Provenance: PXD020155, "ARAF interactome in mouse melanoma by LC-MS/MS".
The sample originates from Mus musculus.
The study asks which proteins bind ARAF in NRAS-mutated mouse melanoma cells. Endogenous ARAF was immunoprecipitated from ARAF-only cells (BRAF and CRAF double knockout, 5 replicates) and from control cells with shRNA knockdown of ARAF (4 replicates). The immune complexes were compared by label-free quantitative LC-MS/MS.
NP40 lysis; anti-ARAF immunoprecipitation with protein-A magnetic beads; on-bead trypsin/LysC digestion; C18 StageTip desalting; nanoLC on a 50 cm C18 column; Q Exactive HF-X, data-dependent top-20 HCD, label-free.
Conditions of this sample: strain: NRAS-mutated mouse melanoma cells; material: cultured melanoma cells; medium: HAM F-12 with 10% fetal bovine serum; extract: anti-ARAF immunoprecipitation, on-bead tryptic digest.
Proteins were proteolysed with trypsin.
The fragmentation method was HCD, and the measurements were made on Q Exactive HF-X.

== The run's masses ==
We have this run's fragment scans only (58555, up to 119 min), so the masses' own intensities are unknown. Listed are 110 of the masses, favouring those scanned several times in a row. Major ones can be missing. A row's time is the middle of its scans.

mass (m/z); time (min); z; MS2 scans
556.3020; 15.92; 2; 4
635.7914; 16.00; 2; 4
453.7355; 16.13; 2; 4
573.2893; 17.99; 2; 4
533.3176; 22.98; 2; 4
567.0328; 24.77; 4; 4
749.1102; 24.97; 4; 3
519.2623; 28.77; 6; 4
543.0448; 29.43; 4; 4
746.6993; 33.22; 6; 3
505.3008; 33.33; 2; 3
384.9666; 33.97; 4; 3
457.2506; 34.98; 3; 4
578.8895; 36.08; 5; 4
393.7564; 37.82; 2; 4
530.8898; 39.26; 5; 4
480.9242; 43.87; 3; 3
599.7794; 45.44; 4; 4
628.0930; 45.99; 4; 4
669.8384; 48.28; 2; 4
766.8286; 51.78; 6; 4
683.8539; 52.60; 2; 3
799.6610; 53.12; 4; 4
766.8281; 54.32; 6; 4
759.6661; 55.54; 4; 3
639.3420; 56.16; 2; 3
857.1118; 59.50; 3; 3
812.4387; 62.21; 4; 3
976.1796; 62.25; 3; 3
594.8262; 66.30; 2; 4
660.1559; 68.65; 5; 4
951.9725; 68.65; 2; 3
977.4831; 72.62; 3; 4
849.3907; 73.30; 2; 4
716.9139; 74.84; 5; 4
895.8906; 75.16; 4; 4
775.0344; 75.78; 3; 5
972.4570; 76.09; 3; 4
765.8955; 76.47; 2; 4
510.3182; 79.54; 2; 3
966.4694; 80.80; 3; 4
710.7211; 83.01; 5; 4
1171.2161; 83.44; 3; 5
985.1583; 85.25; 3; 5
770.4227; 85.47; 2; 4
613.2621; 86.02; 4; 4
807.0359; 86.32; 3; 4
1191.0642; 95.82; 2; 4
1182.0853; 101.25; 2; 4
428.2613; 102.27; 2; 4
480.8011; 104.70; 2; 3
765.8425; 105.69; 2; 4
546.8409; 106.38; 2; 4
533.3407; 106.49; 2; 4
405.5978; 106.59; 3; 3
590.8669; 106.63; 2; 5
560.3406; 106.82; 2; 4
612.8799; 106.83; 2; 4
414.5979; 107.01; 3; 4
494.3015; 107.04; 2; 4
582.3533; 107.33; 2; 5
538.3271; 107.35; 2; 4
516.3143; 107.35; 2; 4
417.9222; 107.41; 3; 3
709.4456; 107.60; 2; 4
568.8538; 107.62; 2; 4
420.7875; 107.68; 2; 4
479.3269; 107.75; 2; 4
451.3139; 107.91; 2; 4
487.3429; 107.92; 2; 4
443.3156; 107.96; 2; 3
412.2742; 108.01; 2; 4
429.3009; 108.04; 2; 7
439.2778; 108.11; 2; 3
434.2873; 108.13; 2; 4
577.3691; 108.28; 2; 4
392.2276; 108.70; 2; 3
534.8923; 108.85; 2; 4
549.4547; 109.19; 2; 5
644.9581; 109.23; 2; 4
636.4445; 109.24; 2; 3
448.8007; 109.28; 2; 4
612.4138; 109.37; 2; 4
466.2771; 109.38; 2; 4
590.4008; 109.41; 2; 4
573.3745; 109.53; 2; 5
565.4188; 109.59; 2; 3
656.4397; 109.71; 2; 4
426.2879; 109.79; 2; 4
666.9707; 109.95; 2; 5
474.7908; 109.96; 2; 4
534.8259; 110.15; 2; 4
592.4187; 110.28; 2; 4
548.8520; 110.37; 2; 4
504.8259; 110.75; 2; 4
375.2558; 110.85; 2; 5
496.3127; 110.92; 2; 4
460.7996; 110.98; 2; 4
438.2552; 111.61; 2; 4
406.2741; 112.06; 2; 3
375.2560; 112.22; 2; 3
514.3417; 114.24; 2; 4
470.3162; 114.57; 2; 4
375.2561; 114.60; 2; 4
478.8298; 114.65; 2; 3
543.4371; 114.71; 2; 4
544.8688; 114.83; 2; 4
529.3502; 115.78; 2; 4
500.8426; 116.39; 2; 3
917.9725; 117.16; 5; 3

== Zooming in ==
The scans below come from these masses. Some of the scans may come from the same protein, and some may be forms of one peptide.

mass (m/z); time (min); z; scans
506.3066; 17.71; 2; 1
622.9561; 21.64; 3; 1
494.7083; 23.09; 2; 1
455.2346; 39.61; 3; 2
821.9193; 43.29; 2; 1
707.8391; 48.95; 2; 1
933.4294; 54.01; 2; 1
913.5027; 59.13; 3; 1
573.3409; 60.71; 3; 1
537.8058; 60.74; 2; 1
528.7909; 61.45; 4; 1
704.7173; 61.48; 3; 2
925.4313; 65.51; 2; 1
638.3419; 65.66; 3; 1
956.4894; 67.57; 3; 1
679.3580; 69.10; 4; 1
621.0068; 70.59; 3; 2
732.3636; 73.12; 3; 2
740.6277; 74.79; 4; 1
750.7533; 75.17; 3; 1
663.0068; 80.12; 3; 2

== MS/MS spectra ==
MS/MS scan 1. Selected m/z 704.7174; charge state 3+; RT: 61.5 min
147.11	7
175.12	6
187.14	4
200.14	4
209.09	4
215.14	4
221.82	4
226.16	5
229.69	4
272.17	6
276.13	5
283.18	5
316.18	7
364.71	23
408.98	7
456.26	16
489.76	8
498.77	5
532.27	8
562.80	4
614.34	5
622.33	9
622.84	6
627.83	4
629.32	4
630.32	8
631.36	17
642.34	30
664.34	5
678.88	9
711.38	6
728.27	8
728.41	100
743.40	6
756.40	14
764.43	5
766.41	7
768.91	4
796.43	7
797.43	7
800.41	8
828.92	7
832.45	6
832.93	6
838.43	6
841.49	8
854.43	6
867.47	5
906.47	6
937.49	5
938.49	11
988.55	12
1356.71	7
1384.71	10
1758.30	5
Peptide: VRAEWPKEQFIPPYVPR
Assignment confidence: 99%
Protein: Epidermal growth factor receptor kinase substrate 8 (Eps8, Q08509)
Fragment matches:
y6	728.41
b5	642.34
y6++	364.71
y5	631.36
b4	456.26
y8	988.55
b11	1384.71
y11-NH3++	678.88
int(PKEQF)	630.32
y7	841.49
b8-H2O++	489.76
y5++	316.18
y11-NH3	1356.71
y6-NH3	711.38
y2	272.17
y1	175.12
b7	867.47
int(PK)	226.16
y5-NH3	614.34
int(QF)	276.13
b8++	498.77
b9++	562.80

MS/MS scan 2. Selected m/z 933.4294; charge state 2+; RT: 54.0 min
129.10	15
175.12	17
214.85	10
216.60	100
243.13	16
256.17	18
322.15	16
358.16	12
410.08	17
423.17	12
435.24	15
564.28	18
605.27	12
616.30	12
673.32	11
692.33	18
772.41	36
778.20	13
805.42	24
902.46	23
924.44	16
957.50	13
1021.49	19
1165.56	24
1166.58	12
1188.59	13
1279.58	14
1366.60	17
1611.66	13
Peptide: AALEDSNGSSELQEIM(+15.99)R
Assignment confidence: 99%
Protein: Epidermal growth factor receptor kinase substrate 8 (Eps8, Q08509)
Fragment matches:
y6	805.42
y10	1165.56
y8	1021.49
b3	256.17
y4	564.28
y5	692.33
y12	1366.60
y1	175.12
y2	322.15
precursor-H2O++	924.44
y3	435.24
y11	1279.58
y8-CH4SO	957.50
int(LED)	358.16

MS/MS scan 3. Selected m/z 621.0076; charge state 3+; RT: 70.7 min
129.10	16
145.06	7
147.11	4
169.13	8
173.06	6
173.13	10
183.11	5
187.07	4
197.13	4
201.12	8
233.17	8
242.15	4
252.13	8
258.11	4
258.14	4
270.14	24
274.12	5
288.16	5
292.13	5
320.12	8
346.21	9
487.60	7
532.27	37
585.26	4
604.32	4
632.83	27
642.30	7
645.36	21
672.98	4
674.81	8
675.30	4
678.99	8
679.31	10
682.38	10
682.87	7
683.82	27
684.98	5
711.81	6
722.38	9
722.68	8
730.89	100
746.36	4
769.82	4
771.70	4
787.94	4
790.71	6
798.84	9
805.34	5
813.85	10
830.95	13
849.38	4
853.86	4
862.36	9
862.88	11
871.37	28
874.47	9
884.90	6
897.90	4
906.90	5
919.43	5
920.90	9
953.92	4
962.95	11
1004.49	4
Peptide: LSSLPVGPSFLGFRNNR
Assignment confidence: 90%
Protein: Constitutive coactivator of PPAR-gamma-like protein 2 (Fam120c, Q8C3F2)
Fragment matches:
y13++	730.89
y11++	632.83
b3-H2O	270.14
y15++	830.95
a2	173.13
y13-NH3++	722.38
y16++	874.47
b2	201.12
b2-H2O	183.11
b3	288.16
y10++	604.32

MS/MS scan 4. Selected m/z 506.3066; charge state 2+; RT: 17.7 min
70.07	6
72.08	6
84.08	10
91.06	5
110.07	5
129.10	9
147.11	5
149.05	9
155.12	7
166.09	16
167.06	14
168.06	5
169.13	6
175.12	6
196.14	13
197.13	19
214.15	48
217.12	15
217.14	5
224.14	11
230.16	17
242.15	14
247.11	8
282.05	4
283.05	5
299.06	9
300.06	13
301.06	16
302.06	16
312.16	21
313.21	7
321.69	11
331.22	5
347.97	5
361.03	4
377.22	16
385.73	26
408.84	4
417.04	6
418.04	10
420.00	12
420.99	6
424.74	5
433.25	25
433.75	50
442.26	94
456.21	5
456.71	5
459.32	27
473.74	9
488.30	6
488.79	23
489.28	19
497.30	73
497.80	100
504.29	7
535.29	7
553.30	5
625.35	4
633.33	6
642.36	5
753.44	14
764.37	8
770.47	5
Peptide: QLPVDRRK
Assignment confidence: 50%
Alternatives: another sequence or form - 50%
Protein: Epidermal growth factor receptor kinase substrate 8 (Eps8, Q08509), if the peptide is right
Fragment matches:
precursor-NH3++	497.80
precursor-H2O++	497.30
a2	214.15
y3	459.32
y6++	385.73
b7++	433.25
int(PVD)	312.16
int(PV)	197.13
y6-NH3++	377.22
y6-NH3	753.44
b2	242.15
b2-H2O	224.14
Imm-K-NH3	84.08
y1-H2O	129.10
int(RR)	313.21
b5-H2O	535.29
Imm-V	72.08
int(PV-CO)	169.13
Imm-P	70.07
y6	770.47
y1	147.11
b5	553.30
b7-NH3++	424.74

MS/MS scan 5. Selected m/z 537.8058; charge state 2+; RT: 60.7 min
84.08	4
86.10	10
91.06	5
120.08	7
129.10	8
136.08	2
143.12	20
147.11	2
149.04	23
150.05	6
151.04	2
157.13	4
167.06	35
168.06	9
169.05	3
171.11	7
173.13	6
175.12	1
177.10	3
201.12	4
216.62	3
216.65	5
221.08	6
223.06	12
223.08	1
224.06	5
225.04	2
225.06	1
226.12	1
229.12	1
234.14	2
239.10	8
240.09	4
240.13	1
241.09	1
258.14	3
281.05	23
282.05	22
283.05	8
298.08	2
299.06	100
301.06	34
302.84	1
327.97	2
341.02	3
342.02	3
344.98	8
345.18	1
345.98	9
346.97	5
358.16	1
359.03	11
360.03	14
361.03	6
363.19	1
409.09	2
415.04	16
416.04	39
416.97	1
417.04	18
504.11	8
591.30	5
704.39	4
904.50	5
Peptide: AVSLIDLESK
Assignment confidence: 90%
Protein: Epidermal growth factor receptor kinase substrate 8 (Eps8, Q08509)
Fragment matches:
a2	143.12
Imm-L/I	86.10
y1-H2O	129.10
b2	171.11
y8	904.50
y5	591.30
y6	704.39
Imm-K-NH3	84.08
b3	258.14
y2	234.14
y1	147.11
y3	363.19
b3-H2O	240.13
y3-H2O	345.18

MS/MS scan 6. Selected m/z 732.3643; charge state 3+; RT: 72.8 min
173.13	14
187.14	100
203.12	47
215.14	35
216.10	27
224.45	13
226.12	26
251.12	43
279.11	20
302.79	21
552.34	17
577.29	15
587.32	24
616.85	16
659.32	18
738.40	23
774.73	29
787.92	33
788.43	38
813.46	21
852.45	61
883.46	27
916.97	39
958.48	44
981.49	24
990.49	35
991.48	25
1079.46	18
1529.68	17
Peptide: SQM(+15.99)EEVQDELFQRLTIGR
Assignment confidence: 90%
Protein: Epidermal growth factor receptor kinase substrate 8 (Eps8, Q08509)
Fragment matches:
y14++	852.45
y15++	916.97
y13++ M+1	788.43
y16++	990.49
y13++	787.92
b2	216.10
y16-H2O++	981.49
y12++	738.40
y9++	552.34
y10++	616.85

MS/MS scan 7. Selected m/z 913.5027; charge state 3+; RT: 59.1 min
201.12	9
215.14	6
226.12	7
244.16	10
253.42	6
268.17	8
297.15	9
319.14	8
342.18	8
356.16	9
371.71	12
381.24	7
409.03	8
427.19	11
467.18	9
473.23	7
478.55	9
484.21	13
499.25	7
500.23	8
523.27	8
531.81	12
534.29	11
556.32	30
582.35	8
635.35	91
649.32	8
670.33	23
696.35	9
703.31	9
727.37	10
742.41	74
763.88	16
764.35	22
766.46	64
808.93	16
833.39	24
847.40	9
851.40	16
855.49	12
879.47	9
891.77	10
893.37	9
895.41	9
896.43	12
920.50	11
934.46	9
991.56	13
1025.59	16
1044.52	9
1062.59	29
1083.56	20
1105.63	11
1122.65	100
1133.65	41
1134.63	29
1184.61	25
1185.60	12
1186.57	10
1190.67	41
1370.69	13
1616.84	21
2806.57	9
Peptide: RATVQPLPQAAGPSNQPGLLPSVSQPK
Assignment confidence: 90%
Protein: AP2-associated protein kinase 1 (Aak1, Q3UHJ0)
Fragment matches:
y11	1122.65
y7	742.41
b7	766.46
b11	1133.65
b12	1190.67
b5	556.32
b10	1062.59
b16	1616.84
y10	1025.59
b16++	808.93
b9	991.56
y8	855.49
y7++	371.71
b10++	531.81
y11-NH3	1105.63
int(PSNQ)	427.19
y2	244.16
int(TV)	201.12
int(PQA)	297.15
int(GPSN)	356.16
int(PGL)	268.17
int(QP)	226.12
int(PSVSQ)	499.25

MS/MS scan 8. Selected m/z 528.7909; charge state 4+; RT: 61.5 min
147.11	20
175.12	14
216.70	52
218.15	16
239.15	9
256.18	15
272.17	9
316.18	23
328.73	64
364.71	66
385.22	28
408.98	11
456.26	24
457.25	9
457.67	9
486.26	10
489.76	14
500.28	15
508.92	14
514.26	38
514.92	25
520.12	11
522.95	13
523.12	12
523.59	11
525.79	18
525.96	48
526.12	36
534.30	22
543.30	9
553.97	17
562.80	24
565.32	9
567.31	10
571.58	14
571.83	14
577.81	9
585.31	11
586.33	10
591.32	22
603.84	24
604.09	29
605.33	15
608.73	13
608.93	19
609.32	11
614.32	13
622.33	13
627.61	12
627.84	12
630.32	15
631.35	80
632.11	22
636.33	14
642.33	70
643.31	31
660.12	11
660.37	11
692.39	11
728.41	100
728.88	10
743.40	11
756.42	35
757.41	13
Same neutral mass as scan 1, at another charge and at about the same time. Recurring here: scan 1's b5, b9++, y1, y2, y5, y5++, y6 and y6++.
Peptide: VRAEWPKEQFIPPYVPR
Assignment confidence: 99%
Protein: Epidermal growth factor receptor kinase substrate 8 (Eps8, Q08509)
Fragment matches:
y6	728.41
y5	631.35
b5	642.33
y6++	364.71
b9++	562.80
b4	456.26
y5++	316.18
y4	534.30
b2	256.18
int(PKEQF)	630.32
y1	175.12
b10++	636.33
b8-H2O++	489.76
b15+++	614.32
int(PKEQFI)	743.40
y8-NH3++	486.26
y2	272.17
b2-NH3	239.15

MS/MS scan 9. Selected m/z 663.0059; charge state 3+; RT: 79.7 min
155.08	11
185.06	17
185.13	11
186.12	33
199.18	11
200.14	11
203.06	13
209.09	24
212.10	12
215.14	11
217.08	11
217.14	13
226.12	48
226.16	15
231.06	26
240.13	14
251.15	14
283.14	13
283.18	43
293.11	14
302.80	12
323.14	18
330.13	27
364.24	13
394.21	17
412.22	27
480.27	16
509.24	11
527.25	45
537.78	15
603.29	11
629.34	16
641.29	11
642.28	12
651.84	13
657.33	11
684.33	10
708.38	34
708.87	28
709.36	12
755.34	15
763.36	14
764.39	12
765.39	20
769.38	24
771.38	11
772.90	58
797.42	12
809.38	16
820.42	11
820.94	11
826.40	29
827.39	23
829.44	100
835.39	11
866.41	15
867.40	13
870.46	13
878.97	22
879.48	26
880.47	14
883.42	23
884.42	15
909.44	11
Peptide: DDVLEILDDRRQWWK
Assignment confidence: 99%
Protein: Epidermal growth factor receptor kinase substrate 8 (Eps8, Q08509)
Fragment matches:
y12++	829.44
y11++	772.90
y10++	708.38
b3	330.13
y13++ M+1	879.48
b2	231.06
y13++	878.97
y6++	480.27
y7++	537.78
a2	203.06
y9++	651.84
y13-NH3++	870.46
y11-NH3++	764.39
precursor-NH3+++	657.33
y12-NH3++	820.94

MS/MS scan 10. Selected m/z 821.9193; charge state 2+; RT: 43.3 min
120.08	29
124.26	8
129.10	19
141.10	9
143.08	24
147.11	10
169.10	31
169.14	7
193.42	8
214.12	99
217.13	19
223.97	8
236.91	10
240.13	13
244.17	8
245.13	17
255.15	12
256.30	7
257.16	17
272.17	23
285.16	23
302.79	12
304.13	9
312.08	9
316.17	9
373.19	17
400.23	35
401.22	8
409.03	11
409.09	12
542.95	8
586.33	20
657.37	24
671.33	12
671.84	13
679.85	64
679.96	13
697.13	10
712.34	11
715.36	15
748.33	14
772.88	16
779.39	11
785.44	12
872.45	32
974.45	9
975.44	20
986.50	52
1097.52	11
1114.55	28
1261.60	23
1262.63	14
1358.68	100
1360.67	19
Peptide: AAAAPFQNSQASVGAPR
Assignment confidence: 99%
Protein: E1A binding protein p400 (Ep400, F6R9G0)
Fragment matches:
y13	1358.68
b3	214.12
y13++	679.85
y10	986.50
y4	400.23
y9	872.45
int(AP)	169.10
Imm-F	120.08
y11	1114.55
b2	143.08
y7	657.37
y2	272.17
b4	285.16
y6	586.33
int(PF-CO)	217.13
int(PFQ)	373.19
a4	257.16
int(PF)	245.13
y14++	715.36
int(AAP)	240.13
y13-NH3++ M+1	671.84
y2-NH3	255.15
y13-NH3++	671.33
y8	785.44
y11-NH3	1097.52
int(APF)	316.17
int(AP-CO)	141.10

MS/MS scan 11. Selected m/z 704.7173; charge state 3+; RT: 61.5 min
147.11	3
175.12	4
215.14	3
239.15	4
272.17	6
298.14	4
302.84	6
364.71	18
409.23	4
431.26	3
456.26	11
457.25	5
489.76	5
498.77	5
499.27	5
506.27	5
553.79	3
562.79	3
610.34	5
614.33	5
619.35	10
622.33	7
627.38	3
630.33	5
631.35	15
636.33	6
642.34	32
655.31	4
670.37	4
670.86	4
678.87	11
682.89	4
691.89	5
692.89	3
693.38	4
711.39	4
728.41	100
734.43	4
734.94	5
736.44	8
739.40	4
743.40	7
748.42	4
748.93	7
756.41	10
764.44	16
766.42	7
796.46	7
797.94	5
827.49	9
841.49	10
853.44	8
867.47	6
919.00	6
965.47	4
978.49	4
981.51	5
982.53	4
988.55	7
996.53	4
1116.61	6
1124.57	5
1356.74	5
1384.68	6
Same precursor as scan 1 and at about the same time. Shared peaks include scan 1's b9++, y1, y2, y5, y6, y6++, y7 and y8.
Peptide: VRAEWPKEQFIPPYVPR
Assignment confidence: 99%
Protein: Epidermal growth factor receptor kinase substrate 8 (Eps8, Q08509)
Fragment matches:
y6	728.41
b5	642.34
y6++	364.71
y5	631.35
y11-NH3++	678.87
b4	456.26
y7	841.49
y8	988.55
b7	867.47
y2	272.17
y9	1116.61
b10++	636.33
y11-NH3	1356.74
b9	1124.57
b8-H2O++	489.76
y5-NH3	614.33
b8++	498.77
b8++ M+1	499.27
int(PKEQF)	630.33
y1	175.12
b6	739.40
b8	996.53
b2-NH3	239.15
y6-NH3	711.39
b9++	562.79
b9-H2O++	553.79
b11++	692.89

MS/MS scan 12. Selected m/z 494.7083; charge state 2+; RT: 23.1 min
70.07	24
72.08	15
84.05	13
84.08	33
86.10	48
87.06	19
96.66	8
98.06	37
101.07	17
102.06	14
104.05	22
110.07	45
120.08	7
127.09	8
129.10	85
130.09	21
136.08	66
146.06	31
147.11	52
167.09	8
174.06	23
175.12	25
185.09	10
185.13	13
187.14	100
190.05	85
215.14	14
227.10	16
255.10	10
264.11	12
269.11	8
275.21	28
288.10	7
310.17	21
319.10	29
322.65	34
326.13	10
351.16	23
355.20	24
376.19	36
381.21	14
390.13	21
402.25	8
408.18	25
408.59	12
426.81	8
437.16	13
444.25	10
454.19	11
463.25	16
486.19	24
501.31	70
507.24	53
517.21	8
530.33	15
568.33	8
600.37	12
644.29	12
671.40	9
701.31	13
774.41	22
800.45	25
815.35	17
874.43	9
Peptide: (+42.01)-MNGHMSNR
Assignment confidence: 99%
Protein: Epidermal growth factor receptor kinase substrate 8 (Eps8, Q08509)
Fragment matches:
y4	507.24
Imm-H	110.07
y3	376.19
y5++	322.65
a1	146.06
y7++	408.18
y1	175.12
precursor-NH3++	486.19
y6++	351.16
b1	174.06
Imm-M	104.05
Imm-N	87.06
y7	815.35
y6	701.31
y5	644.29
b2	288.10

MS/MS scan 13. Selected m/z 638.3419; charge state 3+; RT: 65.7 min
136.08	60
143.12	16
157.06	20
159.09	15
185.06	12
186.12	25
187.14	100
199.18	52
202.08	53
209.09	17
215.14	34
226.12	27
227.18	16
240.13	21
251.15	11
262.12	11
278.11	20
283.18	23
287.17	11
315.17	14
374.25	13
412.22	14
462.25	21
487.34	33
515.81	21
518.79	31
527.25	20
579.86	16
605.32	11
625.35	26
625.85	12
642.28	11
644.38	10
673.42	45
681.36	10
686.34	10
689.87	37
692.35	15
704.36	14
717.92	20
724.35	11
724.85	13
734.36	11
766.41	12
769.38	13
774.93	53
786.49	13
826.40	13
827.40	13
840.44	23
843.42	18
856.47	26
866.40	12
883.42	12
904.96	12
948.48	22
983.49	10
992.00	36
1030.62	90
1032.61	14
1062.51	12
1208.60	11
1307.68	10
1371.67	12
Peptide: SNYNFEKPFLWLARK
Assignment confidence: 99%
Protein: GTP-binding nuclear protein Ran (Ran, P62827)
Fragment matches:
y8	1030.62
Imm-Y	136.08
b2	202.08
y12++	774.93
y5	673.42
y4	487.34
y13++	856.47
y8++	515.81
y11++	717.92
y9++	579.86
Imm-W	159.09
y6	786.49
y3	374.25
b2-NH3	185.06
y10++	644.38

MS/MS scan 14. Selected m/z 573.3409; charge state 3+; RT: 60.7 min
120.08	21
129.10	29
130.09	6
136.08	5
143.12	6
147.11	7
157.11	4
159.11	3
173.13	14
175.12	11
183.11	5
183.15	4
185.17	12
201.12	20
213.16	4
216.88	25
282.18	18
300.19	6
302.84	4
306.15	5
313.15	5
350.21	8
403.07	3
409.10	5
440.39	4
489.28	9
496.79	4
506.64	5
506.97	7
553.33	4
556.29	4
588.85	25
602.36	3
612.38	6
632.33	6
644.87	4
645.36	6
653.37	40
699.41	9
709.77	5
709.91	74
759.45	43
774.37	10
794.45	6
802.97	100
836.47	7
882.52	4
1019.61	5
Peptide: ISVLEALRHPIQVSR
Assignment confidence: 99%
Protein: ATPase family AAA domain-containing protein 3A (Atad3a, Q925I1)
Fragment matches:
y14++	802.97
y12++	709.91
y13++	759.45
y11++	653.37
y10++	588.85
b2	201.12
b3-H2O	282.18
a2	173.13
int(VL-CO)	185.17
y1	175.12
y6	699.41
y4	489.28
y6++	350.21
y7	836.47
b3	300.19
y14-NH3++	794.45
b2-H2O	183.11
b9	1019.61
int(VL)	213.16
y11-NH3++	644.87
y8++	496.79
y9++	553.33
y1-H2O	157.11
y5	602.36

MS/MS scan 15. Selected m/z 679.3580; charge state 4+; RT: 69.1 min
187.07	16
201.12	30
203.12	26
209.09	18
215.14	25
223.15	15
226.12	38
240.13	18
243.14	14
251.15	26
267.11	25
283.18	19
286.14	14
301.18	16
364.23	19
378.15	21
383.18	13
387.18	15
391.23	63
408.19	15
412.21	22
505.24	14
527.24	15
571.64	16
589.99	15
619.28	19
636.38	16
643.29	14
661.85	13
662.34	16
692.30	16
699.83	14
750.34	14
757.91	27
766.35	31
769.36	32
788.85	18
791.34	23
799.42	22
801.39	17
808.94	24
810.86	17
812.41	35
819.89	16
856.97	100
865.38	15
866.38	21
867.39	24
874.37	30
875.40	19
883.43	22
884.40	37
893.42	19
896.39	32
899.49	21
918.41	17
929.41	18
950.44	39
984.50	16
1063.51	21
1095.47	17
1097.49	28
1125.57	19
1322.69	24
Peptide: MVM(+15.99)IQDGPLPTGADKPLRITGDPFK as its M+1 isotope
Assignment confidence: 50%
Alternatives: M(+15.99)VMIQDGPLPTGADKPLRITGDPFK as its M+1 isotope - 30%; another sequence or form - 20%
These differ only in where the modification sits.
Protein: Far upstream element (FUSE) binding protein 3 (Fubp3, Q3TIX6), if the peptide is right
Fragment matches for the leading candidate:
y16++	856.97
y3	391.23
y14++	757.91
a2	203.12
b7	791.34
b3	378.15
y16+++	571.64
y11++	636.38

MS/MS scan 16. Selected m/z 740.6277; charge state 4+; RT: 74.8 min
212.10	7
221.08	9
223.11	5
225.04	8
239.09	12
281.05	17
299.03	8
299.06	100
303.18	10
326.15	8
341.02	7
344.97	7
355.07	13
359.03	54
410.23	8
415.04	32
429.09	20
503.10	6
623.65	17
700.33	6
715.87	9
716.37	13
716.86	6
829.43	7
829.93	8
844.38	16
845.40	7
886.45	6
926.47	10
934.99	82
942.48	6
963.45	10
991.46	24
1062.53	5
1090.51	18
Peptide: VRNASGDSGFVPNNILDIMRTPESGVGR as its M+1 isotope
Assignment confidence: 90%
Protein: Epidermal growth factor receptor kinase substrate 8 (Eps8, Q08509)
Fragment matches:
y17++	934.99
b10	991.46
b11	1090.51
y17+++	623.65
b9	844.38
y13++ M+1	716.37
a10	963.45
b18-H2O++	926.47
y13++	715.87
y15++ M+1	829.93
y15++	829.43
y16++	886.45
b7	700.33
a11	1062.53

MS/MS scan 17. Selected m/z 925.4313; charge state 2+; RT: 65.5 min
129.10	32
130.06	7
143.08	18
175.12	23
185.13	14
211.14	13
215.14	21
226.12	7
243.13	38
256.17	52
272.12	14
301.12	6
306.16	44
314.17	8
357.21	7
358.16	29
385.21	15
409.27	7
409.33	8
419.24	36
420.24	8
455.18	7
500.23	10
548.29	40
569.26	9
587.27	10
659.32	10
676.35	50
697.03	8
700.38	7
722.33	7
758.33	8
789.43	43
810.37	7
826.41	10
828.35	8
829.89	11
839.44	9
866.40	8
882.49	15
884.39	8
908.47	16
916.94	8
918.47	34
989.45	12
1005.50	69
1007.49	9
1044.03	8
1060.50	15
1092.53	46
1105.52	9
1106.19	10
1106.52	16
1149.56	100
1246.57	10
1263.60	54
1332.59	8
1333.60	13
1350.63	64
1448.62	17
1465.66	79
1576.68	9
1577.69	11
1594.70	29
Compared with scan 2, the neutral mass is about 16.00 Da lighter. Shared peaks include scan 2's b3 and y1. Shifted by that mass: that scan's y2 to 306.16, y3 to 419.24, y4 to 548.29, y5 to 676.35, y6 to 789.43.
Peptide: AALEDSNGSSELQEIMR
Assignment confidence: 99%
Protein: Epidermal growth factor receptor kinase substrate 8 (Eps8, Q08509)
Fragment matches:
y10	1149.56
y13	1465.66
y8	1005.50
y12	1350.63
y11	1263.60
b3	256.17
y5	676.35
y9	1092.53
y2	306.16
y6	789.43
y4	548.29
int(LE)	243.13
y3	419.24
y7	918.47
int(LED)	358.16
y14	1594.70
y1	175.12
int(LE-CO)	215.14
b2	143.08
y13-NH3	1448.62
b4	385.21
int(AL)	185.13
y12-NH3	1333.60
y14-NH3	1577.69
b6	587.27
y11-NH3	1246.57
y5-NH3	659.32
b5	500.23
b6-H2O	569.26
y14-H2O	1576.68
b8	758.33
int(ALE)	314.17
a4	357.21

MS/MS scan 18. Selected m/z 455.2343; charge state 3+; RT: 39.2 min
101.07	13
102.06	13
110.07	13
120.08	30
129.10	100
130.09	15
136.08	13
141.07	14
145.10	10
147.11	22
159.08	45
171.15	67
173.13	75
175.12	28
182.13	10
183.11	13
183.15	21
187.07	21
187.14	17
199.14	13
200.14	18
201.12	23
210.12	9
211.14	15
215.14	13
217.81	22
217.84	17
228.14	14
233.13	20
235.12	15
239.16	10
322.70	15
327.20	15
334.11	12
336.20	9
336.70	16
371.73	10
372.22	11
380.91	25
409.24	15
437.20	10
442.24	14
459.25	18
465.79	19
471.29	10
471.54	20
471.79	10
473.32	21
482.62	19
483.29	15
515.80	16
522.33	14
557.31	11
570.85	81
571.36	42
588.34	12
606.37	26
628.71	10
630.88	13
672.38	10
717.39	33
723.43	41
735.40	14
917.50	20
Peptide: DAM(+15.99)ITVEDGIRK
Assignment confidence: 99%
Protein: Epidermal growth factor receptor kinase substrate 8 (Eps8, Q08509)
Fragment matches:
y1-H2O	129.10
a2	159.08
y6	717.39
y1	147.11
b2	187.07
y4	473.32
y8	917.50
y8++	459.25
y3-NH3++	200.14
y9++	515.80
y1-NH3	130.09
Imm-E	102.06
b3	334.11
y5	588.34

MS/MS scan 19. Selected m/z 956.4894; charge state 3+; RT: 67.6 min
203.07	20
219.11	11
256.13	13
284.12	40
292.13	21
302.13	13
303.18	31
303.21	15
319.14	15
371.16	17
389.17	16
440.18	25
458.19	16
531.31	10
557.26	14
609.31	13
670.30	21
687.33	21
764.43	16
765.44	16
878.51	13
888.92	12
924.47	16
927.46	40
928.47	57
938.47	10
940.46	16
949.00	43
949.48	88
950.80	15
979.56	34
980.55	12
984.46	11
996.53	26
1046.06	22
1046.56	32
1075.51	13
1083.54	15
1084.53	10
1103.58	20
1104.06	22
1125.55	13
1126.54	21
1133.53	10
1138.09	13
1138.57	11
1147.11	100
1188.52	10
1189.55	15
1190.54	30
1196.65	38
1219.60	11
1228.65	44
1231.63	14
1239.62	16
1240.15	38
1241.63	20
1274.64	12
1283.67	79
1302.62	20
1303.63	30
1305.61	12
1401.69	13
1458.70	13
Peptide: DSVSSVSDVSQYRVEHLTTFVLDRK
Assignment confidence: 90%
Protein: Epidermal growth factor receptor kinase substrate 8 (Eps8, Q08509)
Fragment matches:
y19++	1147.11
y22++	1283.67
b3-H2O	284.12
y21++	1240.15
y20++	1196.65
y8	979.56
y17++ M+1	1046.56
y16++	996.53
y17++	1046.06
y18++	1103.58
b2	203.07
b4-H2O	371.16
b4	389.17
b5-H2O	458.19
y2	303.21
precursor-NH3+++	950.80
b6-H2O	557.26
y21-NH3++	1231.63
b3	302.13
y19-H2O++	1138.09
y7	878.51
y22-H2O++	1274.64
y19-NH3++	1138.57

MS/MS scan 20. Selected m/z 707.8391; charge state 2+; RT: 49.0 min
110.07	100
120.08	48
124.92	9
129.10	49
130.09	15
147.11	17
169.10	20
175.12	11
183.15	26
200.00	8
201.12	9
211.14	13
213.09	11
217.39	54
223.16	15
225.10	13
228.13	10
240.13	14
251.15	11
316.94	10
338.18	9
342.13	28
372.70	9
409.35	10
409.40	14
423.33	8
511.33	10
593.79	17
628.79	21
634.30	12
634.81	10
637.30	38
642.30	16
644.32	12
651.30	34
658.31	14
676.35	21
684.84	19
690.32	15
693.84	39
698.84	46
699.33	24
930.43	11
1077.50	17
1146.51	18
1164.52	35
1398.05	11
Peptide: no peptide assigned

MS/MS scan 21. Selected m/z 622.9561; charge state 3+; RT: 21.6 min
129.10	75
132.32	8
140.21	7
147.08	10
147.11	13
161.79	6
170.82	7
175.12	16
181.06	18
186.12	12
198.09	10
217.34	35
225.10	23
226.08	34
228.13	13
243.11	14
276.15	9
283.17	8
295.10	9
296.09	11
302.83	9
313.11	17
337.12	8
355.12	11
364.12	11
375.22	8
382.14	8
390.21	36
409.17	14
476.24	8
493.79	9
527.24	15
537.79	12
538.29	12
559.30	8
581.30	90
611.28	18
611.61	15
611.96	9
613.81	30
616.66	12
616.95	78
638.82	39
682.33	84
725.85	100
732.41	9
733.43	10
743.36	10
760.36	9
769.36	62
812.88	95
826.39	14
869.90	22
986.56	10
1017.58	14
Peptide: QNSSSSDSGGSIVRDSQR
Assignment confidence: 99%
Protein: Epidermal growth factor receptor kinase substrate 8 (Eps8, Q08509)
Fragment matches:
y14++	725.85
y16++	812.88
y11++	581.30
y13++	682.33
precursor-H2O+++	616.95
y15++	769.36
y12++	638.82
y3	390.21
b2-NH3	226.08
b2-H2O	225.10
y17++	869.90
b3-NH3	313.11
y1	175.12
b2	243.11
y10++ M+1	538.29
y10++	537.79
y15-H2O++	760.36

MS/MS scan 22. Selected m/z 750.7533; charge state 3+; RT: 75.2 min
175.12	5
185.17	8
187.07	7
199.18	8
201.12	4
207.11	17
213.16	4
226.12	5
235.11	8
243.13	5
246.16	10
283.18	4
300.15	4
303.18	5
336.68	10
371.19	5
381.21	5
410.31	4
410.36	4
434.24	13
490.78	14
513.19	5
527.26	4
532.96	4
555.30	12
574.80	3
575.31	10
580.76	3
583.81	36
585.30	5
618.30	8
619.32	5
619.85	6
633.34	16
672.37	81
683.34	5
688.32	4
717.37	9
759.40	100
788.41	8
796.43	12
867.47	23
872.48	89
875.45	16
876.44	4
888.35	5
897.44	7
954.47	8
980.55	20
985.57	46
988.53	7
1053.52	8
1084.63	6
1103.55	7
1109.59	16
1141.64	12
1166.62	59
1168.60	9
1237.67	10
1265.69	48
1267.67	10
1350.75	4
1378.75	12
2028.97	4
Peptide: LVSRPQDALEGVILSPSLEAR
Assignment confidence: 99%
Protein: ATPase family AAA domain-containing protein 3A (Atad3a, Q925I1)
Fragment matches:
y7	759.40
y8	872.48
y6	672.37
b11	1166.62
b12	1265.69
y9	985.57
b11++	583.81
b8	867.47
b9	980.55
b10	1109.59
b12++	633.34
b9++	490.78
b8++	434.24
b10++	555.30
y11	1141.64
b7	796.43
b13	1378.75
y5	575.31
y2	246.16
y6++	336.68
a2	185.17
int(DA)	187.07
y10	1084.63
int(LE)	243.13
y1	175.12
int(PQ)	226.12
y7-H2O++	371.19
b2	213.16
int(DAL)	300.15
int(LS)	201.12
b11-H2O++	574.80
Likely interfering peptide: SFYDLSAVGLDGEK [z=2] - b2 235.11, y7 717.37, y8 788.41, y9 875.45, y10 988.53, b10 1053.52, y11 1103.55

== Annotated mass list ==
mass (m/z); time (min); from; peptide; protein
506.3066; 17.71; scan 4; QLPVDRRK (uncertain); Eps8, if the peptide is right
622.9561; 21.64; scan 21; QNSSSSDSGGSIVRDSQR; Eps8
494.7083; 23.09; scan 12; (+42.01)-MNGHMSNR; Eps8
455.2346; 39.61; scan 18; DAM(+15.99)ITVEDGIRK; Eps8
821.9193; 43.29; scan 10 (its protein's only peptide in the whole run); AAAAPFQNSQASVGAPR; Ep400 (rests on one peptide)
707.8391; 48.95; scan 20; unlabelled; -
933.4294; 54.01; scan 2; AALEDSNGSSELQEIM(+15.99)R; Eps8
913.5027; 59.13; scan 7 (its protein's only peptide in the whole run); RATVQPLPQAAGPSNQPGLLPSVSQPK; Aak1 (rests on one peptide)
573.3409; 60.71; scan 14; ISVLEALRHPIQVSR; Atad3a
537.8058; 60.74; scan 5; AVSLIDLESK; Eps8
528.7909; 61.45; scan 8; VRAEWPKEQFIPPYVPR; Eps8
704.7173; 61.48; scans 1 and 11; VRAEWPKEQFIPPYVPR; Eps8
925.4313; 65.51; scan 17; AALEDSNGSSELQEIMR; Eps8
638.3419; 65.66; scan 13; SNYNFEKPFLWLARK; Ran
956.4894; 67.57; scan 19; DSVSSVSDVSQYRVEHLTTFVLDRK; Eps8
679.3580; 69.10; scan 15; MVM(+15.99)IQDGPLPTGADKPLRITGDPFK as its M+1 isotope (uncertain); Fubp3, if the peptide is right
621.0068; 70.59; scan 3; LSSLPVGPSFLGFRNNR; Fam120c
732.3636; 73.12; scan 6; SQM(+15.99)EEVQDELFQRLTIGR; Eps8
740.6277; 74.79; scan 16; VRNASGDSGFVPNNILDIMRTPESGVGR as its M+1 isotope; Eps8
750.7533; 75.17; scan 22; LVSRPQDALEGVILSPSLEAR; Atad3a
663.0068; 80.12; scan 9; DDVLEILDDRRQWWK; Eps8

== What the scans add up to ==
- Scans 1, 2, 5, 6, 8, 9, 11, 12, 16, 17, 18, 19 and 21: 10 peptides of Epidermal growth factor receptor kinase substrate 8 (Eps8, Q08509). These scans cover residues 1-8, 54-90, 113-122, 416-432, 554-596, 656-673, 684-701 and 781-797 of its 821 residues. Scan 4 may belong here too.
- Scans 14 and 22: 2 peptides of ATPase family AAA domain-containing protein 3A (Atad3a, Q925I1). These scans cover residues 290-304 and 306-326 of its 591 residues.